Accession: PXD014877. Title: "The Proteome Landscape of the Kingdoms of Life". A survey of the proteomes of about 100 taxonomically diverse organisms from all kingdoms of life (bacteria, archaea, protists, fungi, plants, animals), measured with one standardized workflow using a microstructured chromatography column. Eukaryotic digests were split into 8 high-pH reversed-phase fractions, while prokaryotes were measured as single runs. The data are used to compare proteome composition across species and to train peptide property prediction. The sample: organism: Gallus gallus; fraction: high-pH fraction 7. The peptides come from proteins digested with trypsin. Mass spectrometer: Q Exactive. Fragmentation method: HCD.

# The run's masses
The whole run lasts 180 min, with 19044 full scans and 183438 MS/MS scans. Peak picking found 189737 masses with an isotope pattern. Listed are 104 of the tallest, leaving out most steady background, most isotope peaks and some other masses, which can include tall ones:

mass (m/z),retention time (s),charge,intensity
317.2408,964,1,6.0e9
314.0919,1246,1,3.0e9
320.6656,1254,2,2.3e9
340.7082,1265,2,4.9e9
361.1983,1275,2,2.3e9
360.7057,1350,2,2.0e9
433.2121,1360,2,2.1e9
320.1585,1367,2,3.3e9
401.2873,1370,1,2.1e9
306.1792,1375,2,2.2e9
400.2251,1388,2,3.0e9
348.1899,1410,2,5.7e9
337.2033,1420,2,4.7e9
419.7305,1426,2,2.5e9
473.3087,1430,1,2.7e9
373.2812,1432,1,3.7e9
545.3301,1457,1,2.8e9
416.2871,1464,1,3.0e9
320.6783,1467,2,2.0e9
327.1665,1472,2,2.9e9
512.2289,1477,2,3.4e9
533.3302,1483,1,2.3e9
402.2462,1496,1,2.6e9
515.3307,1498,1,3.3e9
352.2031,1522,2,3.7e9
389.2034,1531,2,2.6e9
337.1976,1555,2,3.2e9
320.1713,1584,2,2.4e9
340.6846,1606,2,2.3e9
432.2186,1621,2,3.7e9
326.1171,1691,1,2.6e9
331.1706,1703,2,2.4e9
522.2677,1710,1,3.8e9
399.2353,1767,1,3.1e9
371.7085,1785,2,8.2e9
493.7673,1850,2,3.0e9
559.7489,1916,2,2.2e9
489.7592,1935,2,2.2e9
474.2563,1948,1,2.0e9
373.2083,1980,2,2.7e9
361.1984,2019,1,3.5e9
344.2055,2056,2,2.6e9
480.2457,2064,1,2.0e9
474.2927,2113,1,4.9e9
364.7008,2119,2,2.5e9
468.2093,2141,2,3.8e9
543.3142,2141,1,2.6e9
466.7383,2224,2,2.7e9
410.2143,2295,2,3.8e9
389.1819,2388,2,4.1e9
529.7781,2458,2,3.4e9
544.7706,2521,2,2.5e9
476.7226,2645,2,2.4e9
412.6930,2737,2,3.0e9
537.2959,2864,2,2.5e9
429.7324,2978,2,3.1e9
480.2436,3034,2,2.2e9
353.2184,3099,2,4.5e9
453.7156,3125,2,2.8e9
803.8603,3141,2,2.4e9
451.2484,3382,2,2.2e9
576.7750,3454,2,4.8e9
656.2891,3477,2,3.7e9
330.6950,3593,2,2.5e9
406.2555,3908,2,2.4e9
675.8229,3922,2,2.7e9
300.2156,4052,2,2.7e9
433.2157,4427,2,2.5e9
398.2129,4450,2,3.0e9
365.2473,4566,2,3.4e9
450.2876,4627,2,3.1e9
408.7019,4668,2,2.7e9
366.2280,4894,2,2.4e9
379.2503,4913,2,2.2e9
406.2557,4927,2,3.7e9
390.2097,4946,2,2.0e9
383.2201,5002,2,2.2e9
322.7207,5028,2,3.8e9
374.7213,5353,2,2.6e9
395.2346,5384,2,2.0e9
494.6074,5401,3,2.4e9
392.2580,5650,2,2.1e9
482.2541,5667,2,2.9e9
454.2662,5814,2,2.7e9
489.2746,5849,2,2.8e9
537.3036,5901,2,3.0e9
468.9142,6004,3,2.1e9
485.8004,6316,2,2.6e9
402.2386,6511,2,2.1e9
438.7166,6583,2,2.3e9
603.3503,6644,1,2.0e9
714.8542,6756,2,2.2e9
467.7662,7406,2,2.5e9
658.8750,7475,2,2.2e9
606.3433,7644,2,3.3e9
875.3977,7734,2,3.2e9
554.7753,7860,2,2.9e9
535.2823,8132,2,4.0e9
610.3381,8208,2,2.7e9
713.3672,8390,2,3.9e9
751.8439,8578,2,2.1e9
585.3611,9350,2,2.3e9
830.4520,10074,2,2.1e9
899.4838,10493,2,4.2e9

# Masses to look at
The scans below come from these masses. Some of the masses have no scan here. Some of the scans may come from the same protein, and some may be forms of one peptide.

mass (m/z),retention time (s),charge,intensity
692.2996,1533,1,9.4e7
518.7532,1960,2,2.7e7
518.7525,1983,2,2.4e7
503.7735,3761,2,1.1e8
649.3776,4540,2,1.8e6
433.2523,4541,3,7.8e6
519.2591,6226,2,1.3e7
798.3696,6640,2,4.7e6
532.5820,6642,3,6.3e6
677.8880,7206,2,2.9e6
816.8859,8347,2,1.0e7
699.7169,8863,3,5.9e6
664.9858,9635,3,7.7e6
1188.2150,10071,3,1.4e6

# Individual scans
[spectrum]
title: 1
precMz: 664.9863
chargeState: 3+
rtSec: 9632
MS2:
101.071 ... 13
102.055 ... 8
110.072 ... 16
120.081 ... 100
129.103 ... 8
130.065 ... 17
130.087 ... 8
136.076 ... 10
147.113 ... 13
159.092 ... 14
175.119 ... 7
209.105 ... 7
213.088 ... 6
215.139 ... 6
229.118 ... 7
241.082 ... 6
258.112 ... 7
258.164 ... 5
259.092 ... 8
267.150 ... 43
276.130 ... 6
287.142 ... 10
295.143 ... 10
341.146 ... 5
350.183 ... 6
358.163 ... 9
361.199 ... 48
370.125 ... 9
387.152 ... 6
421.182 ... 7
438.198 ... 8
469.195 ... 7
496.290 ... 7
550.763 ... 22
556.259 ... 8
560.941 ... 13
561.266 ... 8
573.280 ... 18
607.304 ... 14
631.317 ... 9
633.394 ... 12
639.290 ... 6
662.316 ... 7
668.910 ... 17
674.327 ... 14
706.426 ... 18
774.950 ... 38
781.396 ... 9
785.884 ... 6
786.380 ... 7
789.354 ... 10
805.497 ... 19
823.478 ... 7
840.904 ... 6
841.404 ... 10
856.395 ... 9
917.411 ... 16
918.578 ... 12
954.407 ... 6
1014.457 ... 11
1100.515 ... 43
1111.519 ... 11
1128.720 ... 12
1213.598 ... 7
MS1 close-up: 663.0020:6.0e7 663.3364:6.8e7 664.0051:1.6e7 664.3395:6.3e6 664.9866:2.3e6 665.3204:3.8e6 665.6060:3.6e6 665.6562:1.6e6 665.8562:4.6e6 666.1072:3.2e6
Ion assignments: 101.071 [Imm-Q]; 102.055 [Imm-E]; 110.072 [Imm-H]; 120.081 [Imm-F]; 129.103 [y1-H2O]; 130.087 [y1-NH3]; 147.113 [y1]; 159.092 [Imm-W]; 267.150 [a2]; 295.143 [b2]; 358.163 [int(EEV)]; 387.152 [int(QEE)]; 550.763 [y8 2+]; 607.304 [y9 2+]; 639.290 [int(PFH[+57.0215]AE)]; 662.316 [y5]; 785.884 [y12 2+]; 786.380 [y12 2+ iso1]; 840.904 [y13-H2O 2+]; 841.404 [y13-NH3 2+]; 856.395 [y6]; 1100.515 [y8]; 1213.598 [y9]
Peptide call: FFQEEVLPFH[+57.0215]AEWEK
Confidence: good

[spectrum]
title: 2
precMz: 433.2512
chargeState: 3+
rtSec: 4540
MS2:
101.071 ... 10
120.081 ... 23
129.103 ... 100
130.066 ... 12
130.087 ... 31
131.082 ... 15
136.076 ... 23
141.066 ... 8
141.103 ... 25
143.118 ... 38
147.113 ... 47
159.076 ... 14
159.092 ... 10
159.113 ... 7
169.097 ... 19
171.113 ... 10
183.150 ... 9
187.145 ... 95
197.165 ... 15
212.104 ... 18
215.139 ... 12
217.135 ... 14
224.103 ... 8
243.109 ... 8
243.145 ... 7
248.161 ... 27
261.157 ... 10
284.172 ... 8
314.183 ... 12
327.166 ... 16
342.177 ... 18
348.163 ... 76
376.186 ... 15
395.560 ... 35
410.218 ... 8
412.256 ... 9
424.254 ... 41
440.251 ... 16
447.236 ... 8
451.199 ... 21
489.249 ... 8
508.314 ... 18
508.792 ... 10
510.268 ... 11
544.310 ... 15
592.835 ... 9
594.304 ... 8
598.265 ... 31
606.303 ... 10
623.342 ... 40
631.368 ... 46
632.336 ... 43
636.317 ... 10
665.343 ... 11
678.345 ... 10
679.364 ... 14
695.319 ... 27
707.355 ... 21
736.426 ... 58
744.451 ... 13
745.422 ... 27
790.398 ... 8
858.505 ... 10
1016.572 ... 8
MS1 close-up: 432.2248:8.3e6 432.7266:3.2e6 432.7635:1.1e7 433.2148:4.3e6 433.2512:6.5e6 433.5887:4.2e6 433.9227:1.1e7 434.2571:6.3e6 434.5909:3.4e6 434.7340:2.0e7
Ion assignments: 129.103 [y1-H2O]; 130.087 [y1-NH3]; 131.082 [y2 2+]; 147.113 [y1]; 183.150 [a2]; 243.145 [y2-H2O]; 261.157 [y2]; 395.560 [y11 3+]; 412.256 [a5]; 440.251 [b5]; 508.792 [y9 2+]; 544.310 [y10 2+]; 592.835 [y11 2+]; 632.336 [y5]; 745.422 [y6]; 858.505 [y7]; 1016.572 [y9]
Peptide call: LPASALLGK[+57.0215]ENK
Confidence: speculative

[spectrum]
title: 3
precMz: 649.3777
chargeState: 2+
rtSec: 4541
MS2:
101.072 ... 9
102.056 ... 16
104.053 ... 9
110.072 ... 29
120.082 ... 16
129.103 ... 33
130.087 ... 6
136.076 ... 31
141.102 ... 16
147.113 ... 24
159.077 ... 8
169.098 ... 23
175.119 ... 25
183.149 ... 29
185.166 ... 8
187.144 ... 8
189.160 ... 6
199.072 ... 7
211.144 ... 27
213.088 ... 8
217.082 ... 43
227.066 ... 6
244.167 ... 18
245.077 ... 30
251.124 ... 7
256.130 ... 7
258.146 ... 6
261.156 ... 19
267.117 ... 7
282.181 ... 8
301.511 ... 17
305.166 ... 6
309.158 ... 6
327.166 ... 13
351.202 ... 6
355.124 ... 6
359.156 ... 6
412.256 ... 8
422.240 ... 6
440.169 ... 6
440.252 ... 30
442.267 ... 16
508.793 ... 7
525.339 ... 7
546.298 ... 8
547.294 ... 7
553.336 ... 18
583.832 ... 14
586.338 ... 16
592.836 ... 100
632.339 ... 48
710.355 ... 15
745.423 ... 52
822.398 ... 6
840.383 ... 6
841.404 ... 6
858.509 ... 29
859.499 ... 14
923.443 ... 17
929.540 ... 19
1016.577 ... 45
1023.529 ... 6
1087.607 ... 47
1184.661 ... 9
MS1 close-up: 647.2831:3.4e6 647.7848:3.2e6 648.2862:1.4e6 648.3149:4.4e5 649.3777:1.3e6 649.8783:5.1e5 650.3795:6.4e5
Ion assignments: 102.056 [Imm-E]; 129.103 [y1-H2O]; 130.087 [y1-NH3]; 141.102 [int(PA-CO)]; 147.113 [y1]; 159.077 [int(AS)]; 169.098 [int(PA)]; 183.149 [a2]; 211.144 [b2]; 256.130 [int(PAS)]; 261.156 [y2]; 282.181 [b3]; 327.166 [int(PASA)]; 351.202 [b4-H2O]; 412.256 [a5]; 422.240 [b5-H2O]; 440.252 [b5]; 508.793 [y9 2+]; 525.339 [a6]; 553.336 [b6]; 583.832 [y11-H2O 2+]; 592.836 [y11 2+]; 632.339 [y5]; 745.423 [y6]; 858.509 [y7]; 929.540 [y8]; 1016.577 [y9]; 1087.607 [y10]; 1184.661 [y11]
Peptide call: LPASALLGK[+57.0215]ENK
Confidence: fair
Other possibilities: LPASALLGKE[+57.0215]NK [speculative]
The doubt is over which residue is modified.

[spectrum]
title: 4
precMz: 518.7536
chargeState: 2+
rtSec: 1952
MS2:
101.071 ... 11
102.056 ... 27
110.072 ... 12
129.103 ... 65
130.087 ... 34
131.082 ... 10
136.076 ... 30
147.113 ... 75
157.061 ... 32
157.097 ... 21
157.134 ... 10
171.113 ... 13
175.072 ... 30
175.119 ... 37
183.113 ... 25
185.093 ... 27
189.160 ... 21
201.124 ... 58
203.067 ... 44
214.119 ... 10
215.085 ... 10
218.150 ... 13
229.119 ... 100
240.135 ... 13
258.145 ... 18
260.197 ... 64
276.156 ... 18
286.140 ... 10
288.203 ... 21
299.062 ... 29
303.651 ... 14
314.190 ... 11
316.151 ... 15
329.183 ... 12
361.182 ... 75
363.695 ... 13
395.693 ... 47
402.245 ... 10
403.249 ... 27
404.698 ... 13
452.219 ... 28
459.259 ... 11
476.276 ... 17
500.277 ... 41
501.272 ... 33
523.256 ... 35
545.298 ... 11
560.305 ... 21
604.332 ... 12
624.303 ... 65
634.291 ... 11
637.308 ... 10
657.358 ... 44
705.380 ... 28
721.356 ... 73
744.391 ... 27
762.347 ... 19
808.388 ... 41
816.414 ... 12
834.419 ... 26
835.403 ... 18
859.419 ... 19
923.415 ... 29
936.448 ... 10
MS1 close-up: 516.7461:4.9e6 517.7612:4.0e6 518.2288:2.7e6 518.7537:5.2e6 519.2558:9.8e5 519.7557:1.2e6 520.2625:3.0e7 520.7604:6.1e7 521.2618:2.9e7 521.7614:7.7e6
Ion assignments: 129.103 [y1-H2O]; 130.087 [y1-NH3]; 147.113 [y1]; 157.097 [int(SP-CO)]; 175.072 [int(DS-CO)]; 185.093 [int(SP)]; 201.124 [a2]; 203.067 [int(DS)]; 218.150 [y2]; 229.119 [b2]; 286.140 [int(SPT)]; 303.651 [y6-H2O 2+]; 316.151 [b3]; 329.183 [y7-CH4SO 2+]; 361.182 [y7 2+]; 395.693 [y8-H2O 2+]; 404.698 [y8 2+]; 452.219 [y4]; 459.259 [y5-CH4SO]; 523.256 [y5]; 560.305 [y6-CH4SO]; 624.303 [y6]; 657.358 [y7-CH4SO]; 721.356 [y7]; 744.391 [y8-CH4SO]; 808.388 [y8]; 859.419 [y9-CH4SO]; 923.415 [y9]
Peptide call: LDSPTASM[+15.9949]AK
Confidence: firm

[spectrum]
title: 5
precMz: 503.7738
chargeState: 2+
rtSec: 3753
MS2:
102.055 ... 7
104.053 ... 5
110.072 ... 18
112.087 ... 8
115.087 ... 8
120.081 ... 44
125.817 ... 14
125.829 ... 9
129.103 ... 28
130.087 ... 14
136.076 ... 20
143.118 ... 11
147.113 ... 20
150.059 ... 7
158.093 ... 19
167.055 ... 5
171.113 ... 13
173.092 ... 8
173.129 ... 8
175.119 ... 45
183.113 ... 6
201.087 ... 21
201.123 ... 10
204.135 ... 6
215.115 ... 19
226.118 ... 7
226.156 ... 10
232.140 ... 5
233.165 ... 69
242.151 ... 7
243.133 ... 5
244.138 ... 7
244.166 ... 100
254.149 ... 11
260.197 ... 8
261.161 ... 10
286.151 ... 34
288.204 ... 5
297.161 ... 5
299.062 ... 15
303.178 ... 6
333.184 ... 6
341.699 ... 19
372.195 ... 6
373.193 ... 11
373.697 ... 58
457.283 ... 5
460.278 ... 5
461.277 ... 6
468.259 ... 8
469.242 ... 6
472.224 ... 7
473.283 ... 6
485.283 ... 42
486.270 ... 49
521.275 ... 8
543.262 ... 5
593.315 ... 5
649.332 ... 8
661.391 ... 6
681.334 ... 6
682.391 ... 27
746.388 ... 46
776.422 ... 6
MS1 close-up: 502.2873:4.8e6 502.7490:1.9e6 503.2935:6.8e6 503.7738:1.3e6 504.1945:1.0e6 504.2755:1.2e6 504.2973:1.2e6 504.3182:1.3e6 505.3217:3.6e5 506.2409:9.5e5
Ion assignments: 104.053 [Imm-M]; 120.081 [Imm-F]; 129.103 [y1-H2O]; 130.087 [y1-NH3]; 147.113 [y1]; 204.135 [y2]; 233.165 [a2]; 261.161 [b2]; 341.699 [y7-CH4SO 2+]; 373.697 [y7 2+]; 468.259 [b4-H2O]; 469.242 [b4-NH3]; 472.224 [int(PQM[+15.9949]V)]; 486.270 [b4]; 521.275 [y5]; 543.262 [int(PQM[+15.9949]VA)]; 649.332 [y6]; 682.391 [y7-CH4SO]; 746.388 [y7]
Peptide call: FIPQM[+15.9949]VAGK
Confidence: firm

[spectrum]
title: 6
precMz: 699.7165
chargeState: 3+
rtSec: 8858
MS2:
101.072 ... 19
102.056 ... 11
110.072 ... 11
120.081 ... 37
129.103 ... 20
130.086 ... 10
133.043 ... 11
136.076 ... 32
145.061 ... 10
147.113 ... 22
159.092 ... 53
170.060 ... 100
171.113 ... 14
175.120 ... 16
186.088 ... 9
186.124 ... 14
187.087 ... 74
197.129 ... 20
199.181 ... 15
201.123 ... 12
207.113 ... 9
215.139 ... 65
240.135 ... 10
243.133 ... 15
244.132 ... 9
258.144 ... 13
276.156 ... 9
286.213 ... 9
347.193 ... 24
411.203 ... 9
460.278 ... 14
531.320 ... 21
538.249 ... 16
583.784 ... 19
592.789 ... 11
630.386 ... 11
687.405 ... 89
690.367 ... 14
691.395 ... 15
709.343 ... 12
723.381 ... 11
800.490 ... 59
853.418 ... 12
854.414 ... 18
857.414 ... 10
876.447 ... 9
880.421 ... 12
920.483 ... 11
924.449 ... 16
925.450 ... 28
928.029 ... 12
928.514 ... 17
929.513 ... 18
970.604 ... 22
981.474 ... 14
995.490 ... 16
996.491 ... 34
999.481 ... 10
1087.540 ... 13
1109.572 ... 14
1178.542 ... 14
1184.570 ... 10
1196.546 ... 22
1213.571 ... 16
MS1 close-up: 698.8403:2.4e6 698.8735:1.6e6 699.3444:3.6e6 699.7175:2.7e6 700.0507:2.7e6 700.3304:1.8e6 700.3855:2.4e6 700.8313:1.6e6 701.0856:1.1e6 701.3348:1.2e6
Ion assignments: 101.072 [Imm-Q]; 102.056 [a1]; 129.103 [y1-H2O]; 130.086 [y1-NH3]; 147.113 [y1]; 159.092 [Imm-W]; 171.113 [int(GL)]; 186.088 [int(GQ)]; 215.139 [a2]; 243.133 [b2]; 258.144 [y2-H2O]; 276.156 [y2]; 347.193 [y3]; 411.203 [b3-H2O]; 460.278 [y4]; 531.320 [y5]; 583.784 [b10-H2O 2+]; 592.789 [b10 2+]; 630.386 [y6]; 687.405 [y7]; 800.490 [y8]; 853.418 [b7-H2O]; 854.414 [b7-NH3]; 970.604 [y10]; 981.474 [b8-H2O]; 999.481 [b8]; 1184.570 [b10]
Peptide call: ELWEK[+57.0215]AGQQGLLGVAIAEK
Confidence: fair
Other possibilities: ELWE[+57.0215]KAGQQGLLGVAIAEK [speculative]
The doubt is over which residue is modified.

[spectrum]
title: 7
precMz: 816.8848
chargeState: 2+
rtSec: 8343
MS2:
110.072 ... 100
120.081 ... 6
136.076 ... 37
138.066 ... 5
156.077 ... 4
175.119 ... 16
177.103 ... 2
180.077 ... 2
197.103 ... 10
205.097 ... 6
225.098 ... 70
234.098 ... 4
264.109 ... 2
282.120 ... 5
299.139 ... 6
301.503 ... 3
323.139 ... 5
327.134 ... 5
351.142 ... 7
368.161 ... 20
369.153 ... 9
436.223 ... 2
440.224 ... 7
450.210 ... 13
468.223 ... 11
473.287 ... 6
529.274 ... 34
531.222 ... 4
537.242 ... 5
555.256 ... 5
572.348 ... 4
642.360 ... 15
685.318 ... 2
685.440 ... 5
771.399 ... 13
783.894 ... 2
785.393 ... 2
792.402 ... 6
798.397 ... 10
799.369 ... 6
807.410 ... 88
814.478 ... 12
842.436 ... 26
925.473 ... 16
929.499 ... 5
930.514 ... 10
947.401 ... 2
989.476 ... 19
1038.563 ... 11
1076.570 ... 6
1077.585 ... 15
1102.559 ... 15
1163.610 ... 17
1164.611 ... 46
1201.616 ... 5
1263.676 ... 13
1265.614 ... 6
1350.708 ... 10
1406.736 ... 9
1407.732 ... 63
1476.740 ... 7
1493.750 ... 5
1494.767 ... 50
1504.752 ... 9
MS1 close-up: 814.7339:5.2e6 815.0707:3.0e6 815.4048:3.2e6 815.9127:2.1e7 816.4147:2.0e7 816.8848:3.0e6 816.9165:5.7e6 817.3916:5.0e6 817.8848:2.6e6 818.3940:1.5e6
Ion assignments: 120.081 [Imm-F]; 136.076 [Imm-Y]; 175.119 [y1]; 177.103 [a2]; 205.097 [b2]; 368.161 [b3]; 529.274 [y4]; 531.222 [b4]; 642.360 [y5]; 771.399 [y6]; 842.436 [y7]; 925.473 [y8-CH4SO]; 989.476 [y8]; 1038.563 [y9-CH4SO]; 1102.559 [y9]; 1201.616 [y10-CH4SO]; 1265.614 [y10]
Peptide call: GFYYLM[+15.9949]AELPQER
Confidence: good
Further peaks fit a co-eluting peptide: HSGSVSFDEIVNIAR (2+), giving 225.098 [b2]; 282.120 [b3]; 369.153 [b4]; 468.223 [b5]; 473.287 [y4]; 555.256 [b6]; 572.348 [y5]; 685.440 [y6]; 814.478 [y7]; 1076.570 [y9]; 1163.610 [y10]; 1406.736 [y13]

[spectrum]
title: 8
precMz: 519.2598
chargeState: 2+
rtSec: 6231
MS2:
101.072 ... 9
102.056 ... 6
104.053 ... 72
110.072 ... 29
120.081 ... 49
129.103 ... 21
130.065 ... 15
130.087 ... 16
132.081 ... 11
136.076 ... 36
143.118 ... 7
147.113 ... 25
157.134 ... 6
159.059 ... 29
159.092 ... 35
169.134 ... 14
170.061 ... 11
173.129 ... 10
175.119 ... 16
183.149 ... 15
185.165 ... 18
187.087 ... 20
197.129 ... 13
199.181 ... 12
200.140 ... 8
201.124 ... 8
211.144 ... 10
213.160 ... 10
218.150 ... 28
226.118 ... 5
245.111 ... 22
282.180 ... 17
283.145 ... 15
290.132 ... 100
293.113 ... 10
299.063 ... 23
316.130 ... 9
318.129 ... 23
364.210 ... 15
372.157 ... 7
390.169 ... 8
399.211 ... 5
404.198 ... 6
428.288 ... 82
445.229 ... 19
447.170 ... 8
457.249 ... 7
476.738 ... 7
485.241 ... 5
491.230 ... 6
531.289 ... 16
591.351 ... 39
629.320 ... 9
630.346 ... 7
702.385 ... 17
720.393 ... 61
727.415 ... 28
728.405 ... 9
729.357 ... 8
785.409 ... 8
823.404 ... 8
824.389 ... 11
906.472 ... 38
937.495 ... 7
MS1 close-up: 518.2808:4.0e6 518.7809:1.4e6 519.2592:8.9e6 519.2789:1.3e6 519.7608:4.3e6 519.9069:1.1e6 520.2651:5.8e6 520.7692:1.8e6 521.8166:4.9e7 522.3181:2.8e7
Ion assignments: 102.056 [Imm-E]; 104.053 [Imm-M]; 129.103 [y1-H2O]; 130.087 [y1-NH3]; 136.076 [Imm-Y]; 147.113 [y1]; 159.092 [Imm-W]; 183.149 [int(PI-CO)]; 200.140 [y2-H2O]; 201.124 [y2-NH3]; 211.144 [int(PI)]; 218.150 [y2]; 282.180 [int(PIA)]; 290.132 [a2]; 293.113 [int(EY)]; 316.130 [int(WE)]; 318.129 [b2]; 372.157 [int(EYP-H2O)]; 390.169 [int(EYP)]; 428.288 [y4]; 445.229 [y7-NH3 2+]; 447.170 [b3]; 591.351 [y5]; 702.385 [y6-H2O]; 720.393 [y6]; 906.472 [y7]
Peptide call: MWEYPIAK
Confidence: firm

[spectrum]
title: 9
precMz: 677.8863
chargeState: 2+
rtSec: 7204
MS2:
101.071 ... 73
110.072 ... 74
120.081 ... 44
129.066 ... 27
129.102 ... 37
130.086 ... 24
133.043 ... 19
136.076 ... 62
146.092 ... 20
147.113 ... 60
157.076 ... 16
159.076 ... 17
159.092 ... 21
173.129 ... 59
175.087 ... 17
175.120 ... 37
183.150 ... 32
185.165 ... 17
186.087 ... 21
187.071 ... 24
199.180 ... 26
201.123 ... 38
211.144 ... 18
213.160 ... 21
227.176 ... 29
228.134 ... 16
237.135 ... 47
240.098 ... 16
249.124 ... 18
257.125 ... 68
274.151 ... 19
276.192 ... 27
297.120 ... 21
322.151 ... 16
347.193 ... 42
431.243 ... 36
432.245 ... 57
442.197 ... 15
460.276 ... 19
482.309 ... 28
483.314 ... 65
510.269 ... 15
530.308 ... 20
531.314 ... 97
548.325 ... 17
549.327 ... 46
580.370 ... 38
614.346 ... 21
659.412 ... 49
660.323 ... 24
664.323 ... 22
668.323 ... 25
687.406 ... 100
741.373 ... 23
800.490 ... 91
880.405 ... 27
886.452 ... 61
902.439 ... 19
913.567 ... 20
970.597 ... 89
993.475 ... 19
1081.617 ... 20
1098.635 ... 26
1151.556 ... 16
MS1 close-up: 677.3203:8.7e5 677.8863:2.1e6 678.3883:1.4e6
Ion assignments: 101.071 [a2]; 129.066 [b2]; 129.102 [y1-H2O]; 130.086 [y1-NH3]; 147.113 [y1]; 228.134 [int(GVA)]; 240.098 [b3-NH3]; 257.125 [b3]; 347.193 [y3]; 442.197 [b5]; 460.276 [y4]; 531.314 [y5]; 687.406 [y7]; 800.490 [y8]; 913.567 [y9]; 970.597 [y10]; 1081.617 [y11-NH3]; 1098.635 [y11]
Peptide call: AGQQGLLGVAIAEK
Confidence: firm

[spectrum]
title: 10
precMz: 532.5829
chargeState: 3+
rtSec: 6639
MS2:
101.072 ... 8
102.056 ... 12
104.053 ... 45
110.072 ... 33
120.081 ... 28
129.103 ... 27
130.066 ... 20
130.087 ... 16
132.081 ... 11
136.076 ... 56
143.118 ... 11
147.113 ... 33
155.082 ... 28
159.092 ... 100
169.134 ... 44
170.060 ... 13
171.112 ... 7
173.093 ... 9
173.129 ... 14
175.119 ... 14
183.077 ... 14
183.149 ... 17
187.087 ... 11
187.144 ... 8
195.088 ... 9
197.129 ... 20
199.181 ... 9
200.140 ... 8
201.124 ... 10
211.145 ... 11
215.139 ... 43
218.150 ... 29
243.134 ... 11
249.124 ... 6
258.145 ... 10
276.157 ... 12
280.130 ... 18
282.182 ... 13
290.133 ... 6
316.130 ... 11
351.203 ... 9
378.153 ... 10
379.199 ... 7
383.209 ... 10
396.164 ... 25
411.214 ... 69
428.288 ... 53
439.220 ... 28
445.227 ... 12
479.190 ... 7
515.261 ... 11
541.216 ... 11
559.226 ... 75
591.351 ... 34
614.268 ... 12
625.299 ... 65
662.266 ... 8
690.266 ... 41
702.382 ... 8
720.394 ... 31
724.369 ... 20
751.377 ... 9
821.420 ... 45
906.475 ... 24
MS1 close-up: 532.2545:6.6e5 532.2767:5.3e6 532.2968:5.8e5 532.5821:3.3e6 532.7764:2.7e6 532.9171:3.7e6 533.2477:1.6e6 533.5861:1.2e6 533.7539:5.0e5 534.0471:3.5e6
Compared with scan 8, this peptide measures about 558.22 Da heavier. The peaks in common include scan 8's y1, y2, y4, y5, y6 and y7.
Ion assignments: 102.056 [Imm-E]; 104.053 [Imm-M]; 110.072 [Imm-H]; 129.103 [y1-H2O]; 130.087 [y1-NH3]; 136.076 [Imm-Y]; 147.113 [y1]; 159.092 [Imm-W]; 183.149 [int(PI-CO)]; 195.088 [b2]; 200.140 [y2-H2O]; 201.124 [y2-NH3]; 211.145 [int(PI)]; 218.150 [y2]; 282.182 [int(PIA)]; 316.130 [int(WE)]; 378.153 [b5-H2O]; 396.164 [b5]; 428.288 [y4]; 445.227 [y7-NH3 2+]; 479.190 [int(WEY)]; 541.216 [b6-H2O]; 559.226 [b6]; 591.351 [y5]; 690.266 [b7]; 702.382 [y6-H2O]; 720.394 [y6]; 906.475 [y7]
Peptide call: HGGSGYMWEYPIAK
Confidence: firm

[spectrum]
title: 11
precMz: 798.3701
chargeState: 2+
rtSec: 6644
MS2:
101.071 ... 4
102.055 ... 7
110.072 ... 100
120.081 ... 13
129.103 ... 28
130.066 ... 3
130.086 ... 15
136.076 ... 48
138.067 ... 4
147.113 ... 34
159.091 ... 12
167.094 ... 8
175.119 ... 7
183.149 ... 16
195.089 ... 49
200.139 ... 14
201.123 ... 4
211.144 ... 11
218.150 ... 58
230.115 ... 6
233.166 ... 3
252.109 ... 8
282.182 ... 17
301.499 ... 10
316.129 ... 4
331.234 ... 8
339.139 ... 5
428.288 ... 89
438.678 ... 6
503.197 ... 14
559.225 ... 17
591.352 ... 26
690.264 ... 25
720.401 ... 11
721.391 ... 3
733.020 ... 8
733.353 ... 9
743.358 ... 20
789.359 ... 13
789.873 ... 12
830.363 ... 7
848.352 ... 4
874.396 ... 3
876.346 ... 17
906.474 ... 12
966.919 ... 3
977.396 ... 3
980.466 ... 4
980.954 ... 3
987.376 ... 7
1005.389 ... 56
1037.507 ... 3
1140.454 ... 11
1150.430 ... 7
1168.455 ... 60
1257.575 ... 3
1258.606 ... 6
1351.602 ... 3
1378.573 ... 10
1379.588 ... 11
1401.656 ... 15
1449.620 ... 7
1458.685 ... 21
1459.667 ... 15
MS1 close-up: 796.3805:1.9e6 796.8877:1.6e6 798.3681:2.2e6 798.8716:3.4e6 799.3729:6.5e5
The same neutral mass as scan 10, at another charge and at about the same time. Shared peaks include that scan's b6, b7, y1, y2, y4, y5, y6 and y7.
Ion assignments: 102.055 [Imm-E]; 110.072 [Imm-H]; 129.103 [y1-H2O]; 130.086 [y1-NH3]; 136.076 [Imm-Y]; 147.113 [y1]; 159.091 [Imm-W]; 167.094 [a2]; 183.149 [int(PI-CO)]; 195.089 [b2]; 200.139 [y2-H2O]; 201.123 [y2-NH3]; 211.144 [int(PI)]; 218.150 [y2]; 252.109 [b3]; 282.182 [int(PIA)]; 316.129 [int(WE)]; 331.234 [y3]; 339.139 [b4]; 428.288 [y4]; 438.678 [b8 2+]; 503.197 [b9 2+]; 559.225 [b6]; 591.352 [y5]; 690.264 [b7]; 720.401 [y6]; 789.359 [precursor-H2O 2+]; 848.352 [a8]; 876.346 [b8]; 906.474 [y7]; 977.396 [a9]; 987.376 [b9-H2O]; 1005.389 [b9]; 1037.507 [y8]; 1140.454 [a10]; 1150.430 [b10-H2O]; 1168.455 [b10]; 1378.573 [b12]; 1379.588 [b12 iso1]; 1401.656 [y12]; 1449.620 [b13]; 1458.685 [y13]
Peptide call: HGGSGYMWEYPIAK
Confidence: firm

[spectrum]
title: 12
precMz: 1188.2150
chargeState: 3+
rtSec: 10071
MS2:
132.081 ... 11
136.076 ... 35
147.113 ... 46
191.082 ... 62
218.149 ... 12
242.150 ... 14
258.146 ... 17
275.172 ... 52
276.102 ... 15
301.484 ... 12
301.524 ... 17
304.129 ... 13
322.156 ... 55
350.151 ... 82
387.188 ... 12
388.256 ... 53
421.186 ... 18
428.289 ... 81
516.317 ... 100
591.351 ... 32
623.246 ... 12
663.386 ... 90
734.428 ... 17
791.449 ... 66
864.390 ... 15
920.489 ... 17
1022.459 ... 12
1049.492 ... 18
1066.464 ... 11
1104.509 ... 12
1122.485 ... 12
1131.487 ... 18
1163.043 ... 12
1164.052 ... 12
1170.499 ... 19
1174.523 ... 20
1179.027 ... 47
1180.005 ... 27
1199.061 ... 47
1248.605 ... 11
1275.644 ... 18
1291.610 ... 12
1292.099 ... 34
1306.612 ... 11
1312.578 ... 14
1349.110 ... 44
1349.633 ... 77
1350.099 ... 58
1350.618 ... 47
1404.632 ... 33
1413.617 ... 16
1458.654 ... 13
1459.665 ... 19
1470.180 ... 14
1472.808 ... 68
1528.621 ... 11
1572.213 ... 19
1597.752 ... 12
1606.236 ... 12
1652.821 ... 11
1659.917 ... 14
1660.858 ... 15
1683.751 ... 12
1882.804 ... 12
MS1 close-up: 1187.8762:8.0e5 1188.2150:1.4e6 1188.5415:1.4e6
Ion assignments: 136.076 [Imm-Y]; 147.113 [y1]; 218.149 [y2]; 258.146 [int(SVA)]; 322.156 [a2]; 350.151 [b2]; 387.188 [int(ASDL)]; 421.186 [b3]; 428.289 [y4]; 591.351 [y5]; 623.246 [b5]; 864.390 [b7]; 1163.043 [y20 2+]; 1291.610 [y23 2+]; 1349.110 [y24 2+]; 1404.632 [y25-NH3 2+]; 1458.654 [y13]; 1459.665 [y13 iso1]; 1597.752 [y29-NH3 2+]; 1606.236 [y29 2+]
Peptide call: YWASDLQN[+0.9840]SVATQC[+57.0215]VQLHGGSGYMWEYPIAK via the M+2 peak
Confidence: fair
Other possibilities: YWASDLQNSVATQC[+57.0215]VQ[+0.9840]LHGGSGYMWEYPIAK via the M+2 peak [speculative]; YWASDLQNSVATQ[+0.9840]C[+57.0215]VQLHGGSGYMWEYPIAK via the M+2 peak [speculative]

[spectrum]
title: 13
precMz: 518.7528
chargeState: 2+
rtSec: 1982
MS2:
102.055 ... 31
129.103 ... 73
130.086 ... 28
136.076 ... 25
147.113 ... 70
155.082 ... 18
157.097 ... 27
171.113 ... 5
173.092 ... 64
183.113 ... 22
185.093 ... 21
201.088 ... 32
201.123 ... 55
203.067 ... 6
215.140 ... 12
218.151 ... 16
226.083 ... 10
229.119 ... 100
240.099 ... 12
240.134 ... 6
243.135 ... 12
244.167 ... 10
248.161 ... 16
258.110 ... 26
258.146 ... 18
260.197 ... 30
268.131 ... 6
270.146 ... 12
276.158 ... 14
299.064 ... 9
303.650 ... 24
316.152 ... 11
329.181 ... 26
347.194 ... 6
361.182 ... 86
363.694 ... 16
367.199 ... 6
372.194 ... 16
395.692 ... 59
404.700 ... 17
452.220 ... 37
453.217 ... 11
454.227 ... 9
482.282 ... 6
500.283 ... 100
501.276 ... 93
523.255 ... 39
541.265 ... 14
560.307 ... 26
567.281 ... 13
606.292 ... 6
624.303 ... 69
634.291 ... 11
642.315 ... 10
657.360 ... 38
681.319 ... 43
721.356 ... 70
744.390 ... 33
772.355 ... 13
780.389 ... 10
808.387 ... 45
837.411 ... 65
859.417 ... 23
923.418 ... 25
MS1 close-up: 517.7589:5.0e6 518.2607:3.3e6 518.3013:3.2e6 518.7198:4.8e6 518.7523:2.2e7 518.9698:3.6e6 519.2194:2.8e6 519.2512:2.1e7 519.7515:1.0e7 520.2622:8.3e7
The same precursor as scan 4. Recurring here: that scan's y4, y5, y6, y7, y7 2+, y8, y8 2+ and y9.
Ion assignments: 129.103 [y1-H2O]; 130.086 [y1-NH3]; 147.113 [y1]; 155.082 [int(TA-H2O)]; 157.097 [int(SP-CO)]; 173.092 [int(TA)]; 185.093 [int(SP)]; 201.123 [a2]; 203.067 [int(DS)]; 218.151 [y2]; 229.119 [b2]; 270.146 [int(PTA)]; 303.650 [y6-H2O 2+]; 316.152 [b3]; 329.181 [y7-CH4SO 2+]; 361.182 [y7 2+]; 395.692 [y8-H2O 2+]; 404.700 [y8 2+]; 452.220 [y4]; 523.255 [y5]; 560.307 [y6-CH4SO]; 567.281 [b6-H2O]; 606.292 [y6-H2O]; 624.303 [y6]; 657.360 [y7-CH4SO]; 721.356 [y7]; 744.390 [y8-CH4SO]; 808.387 [y8]; 859.417 [y9-CH4SO]; 923.418 [y9]
Peptide call: LDSPTASM[+15.9949]AK
Confidence: firm

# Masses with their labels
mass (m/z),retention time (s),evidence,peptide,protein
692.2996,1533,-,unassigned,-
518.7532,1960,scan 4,LDSPTASM[+15.9949]AK,"Long-chain specific acyl-CoA dehydrogenase, mitochondrial (Q5ZJ93)"
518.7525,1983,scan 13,LDSPTASM[+15.9949]AK,"Long-chain specific acyl-CoA dehydrogenase, mitochondrial (Q5ZJ93)"
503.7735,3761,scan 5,FIPQM[+15.9949]VAGK,"Long-chain specific acyl-CoA dehydrogenase, mitochondrial (Q5ZJ93)"
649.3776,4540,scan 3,LPASALLGK[+57.0215]ENK (uncertain),"Long-chain specific acyl-CoA dehydrogenase, mitochondrial (Q5ZJ93), if the peptide is right"
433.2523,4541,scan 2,LPASALLGK[+57.0215]ENK (only a guess),"Long-chain specific acyl-CoA dehydrogenase, mitochondrial (Q5ZJ93), if the peptide is right"
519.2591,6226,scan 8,MWEYPIAK,"Long-chain specific acyl-CoA dehydrogenase, mitochondrial (Q5ZJ93)"
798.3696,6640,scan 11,HGGSGYMWEYPIAK,"Long-chain specific acyl-CoA dehydrogenase, mitochondrial (Q5ZJ93)"
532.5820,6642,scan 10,HGGSGYMWEYPIAK,"Long-chain specific acyl-CoA dehydrogenase, mitochondrial (Q5ZJ93)"
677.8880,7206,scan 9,AGQQGLLGVAIAEK,"Long-chain specific acyl-CoA dehydrogenase, mitochondrial (Q5ZJ93)"
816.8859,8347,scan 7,GFYYLM[+15.9949]AELPQER,"Long-chain specific acyl-CoA dehydrogenase, mitochondrial (Q5ZJ93)"
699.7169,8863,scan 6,ELWEK[+57.0215]AGQQGLLGVAIAEK (uncertain),"Long-chain specific acyl-CoA dehydrogenase, mitochondrial (Q5ZJ93), if the peptide is right"
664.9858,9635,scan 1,FFQEEVLPFH[+57.0215]AEWEK,"Long-chain specific acyl-CoA dehydrogenase, mitochondrial (Q5ZJ93)"
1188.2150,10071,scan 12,YWASDLQN[+0.9840]SVATQC[+57.0215]VQLHGGSGYMWEYPIAK via the M+2 peak (uncertain),"Long-chain specific acyl-CoA dehydrogenase, mitochondrial (Q5ZJ93)"

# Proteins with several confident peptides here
- Scans 1, 4, 5, 7, 8, 9, 10, 11, 12 and 13: 8 peptides of Long-chain specific acyl-CoA dehydrogenase, mitochondrial (RCJMB04_19o8, Q5ZJ93). These scans cover residues 68-82, 94-107, 158-166, 281-293 and 361-401 of its 431 residues. Scans 2, 3 and 6 may belong here too.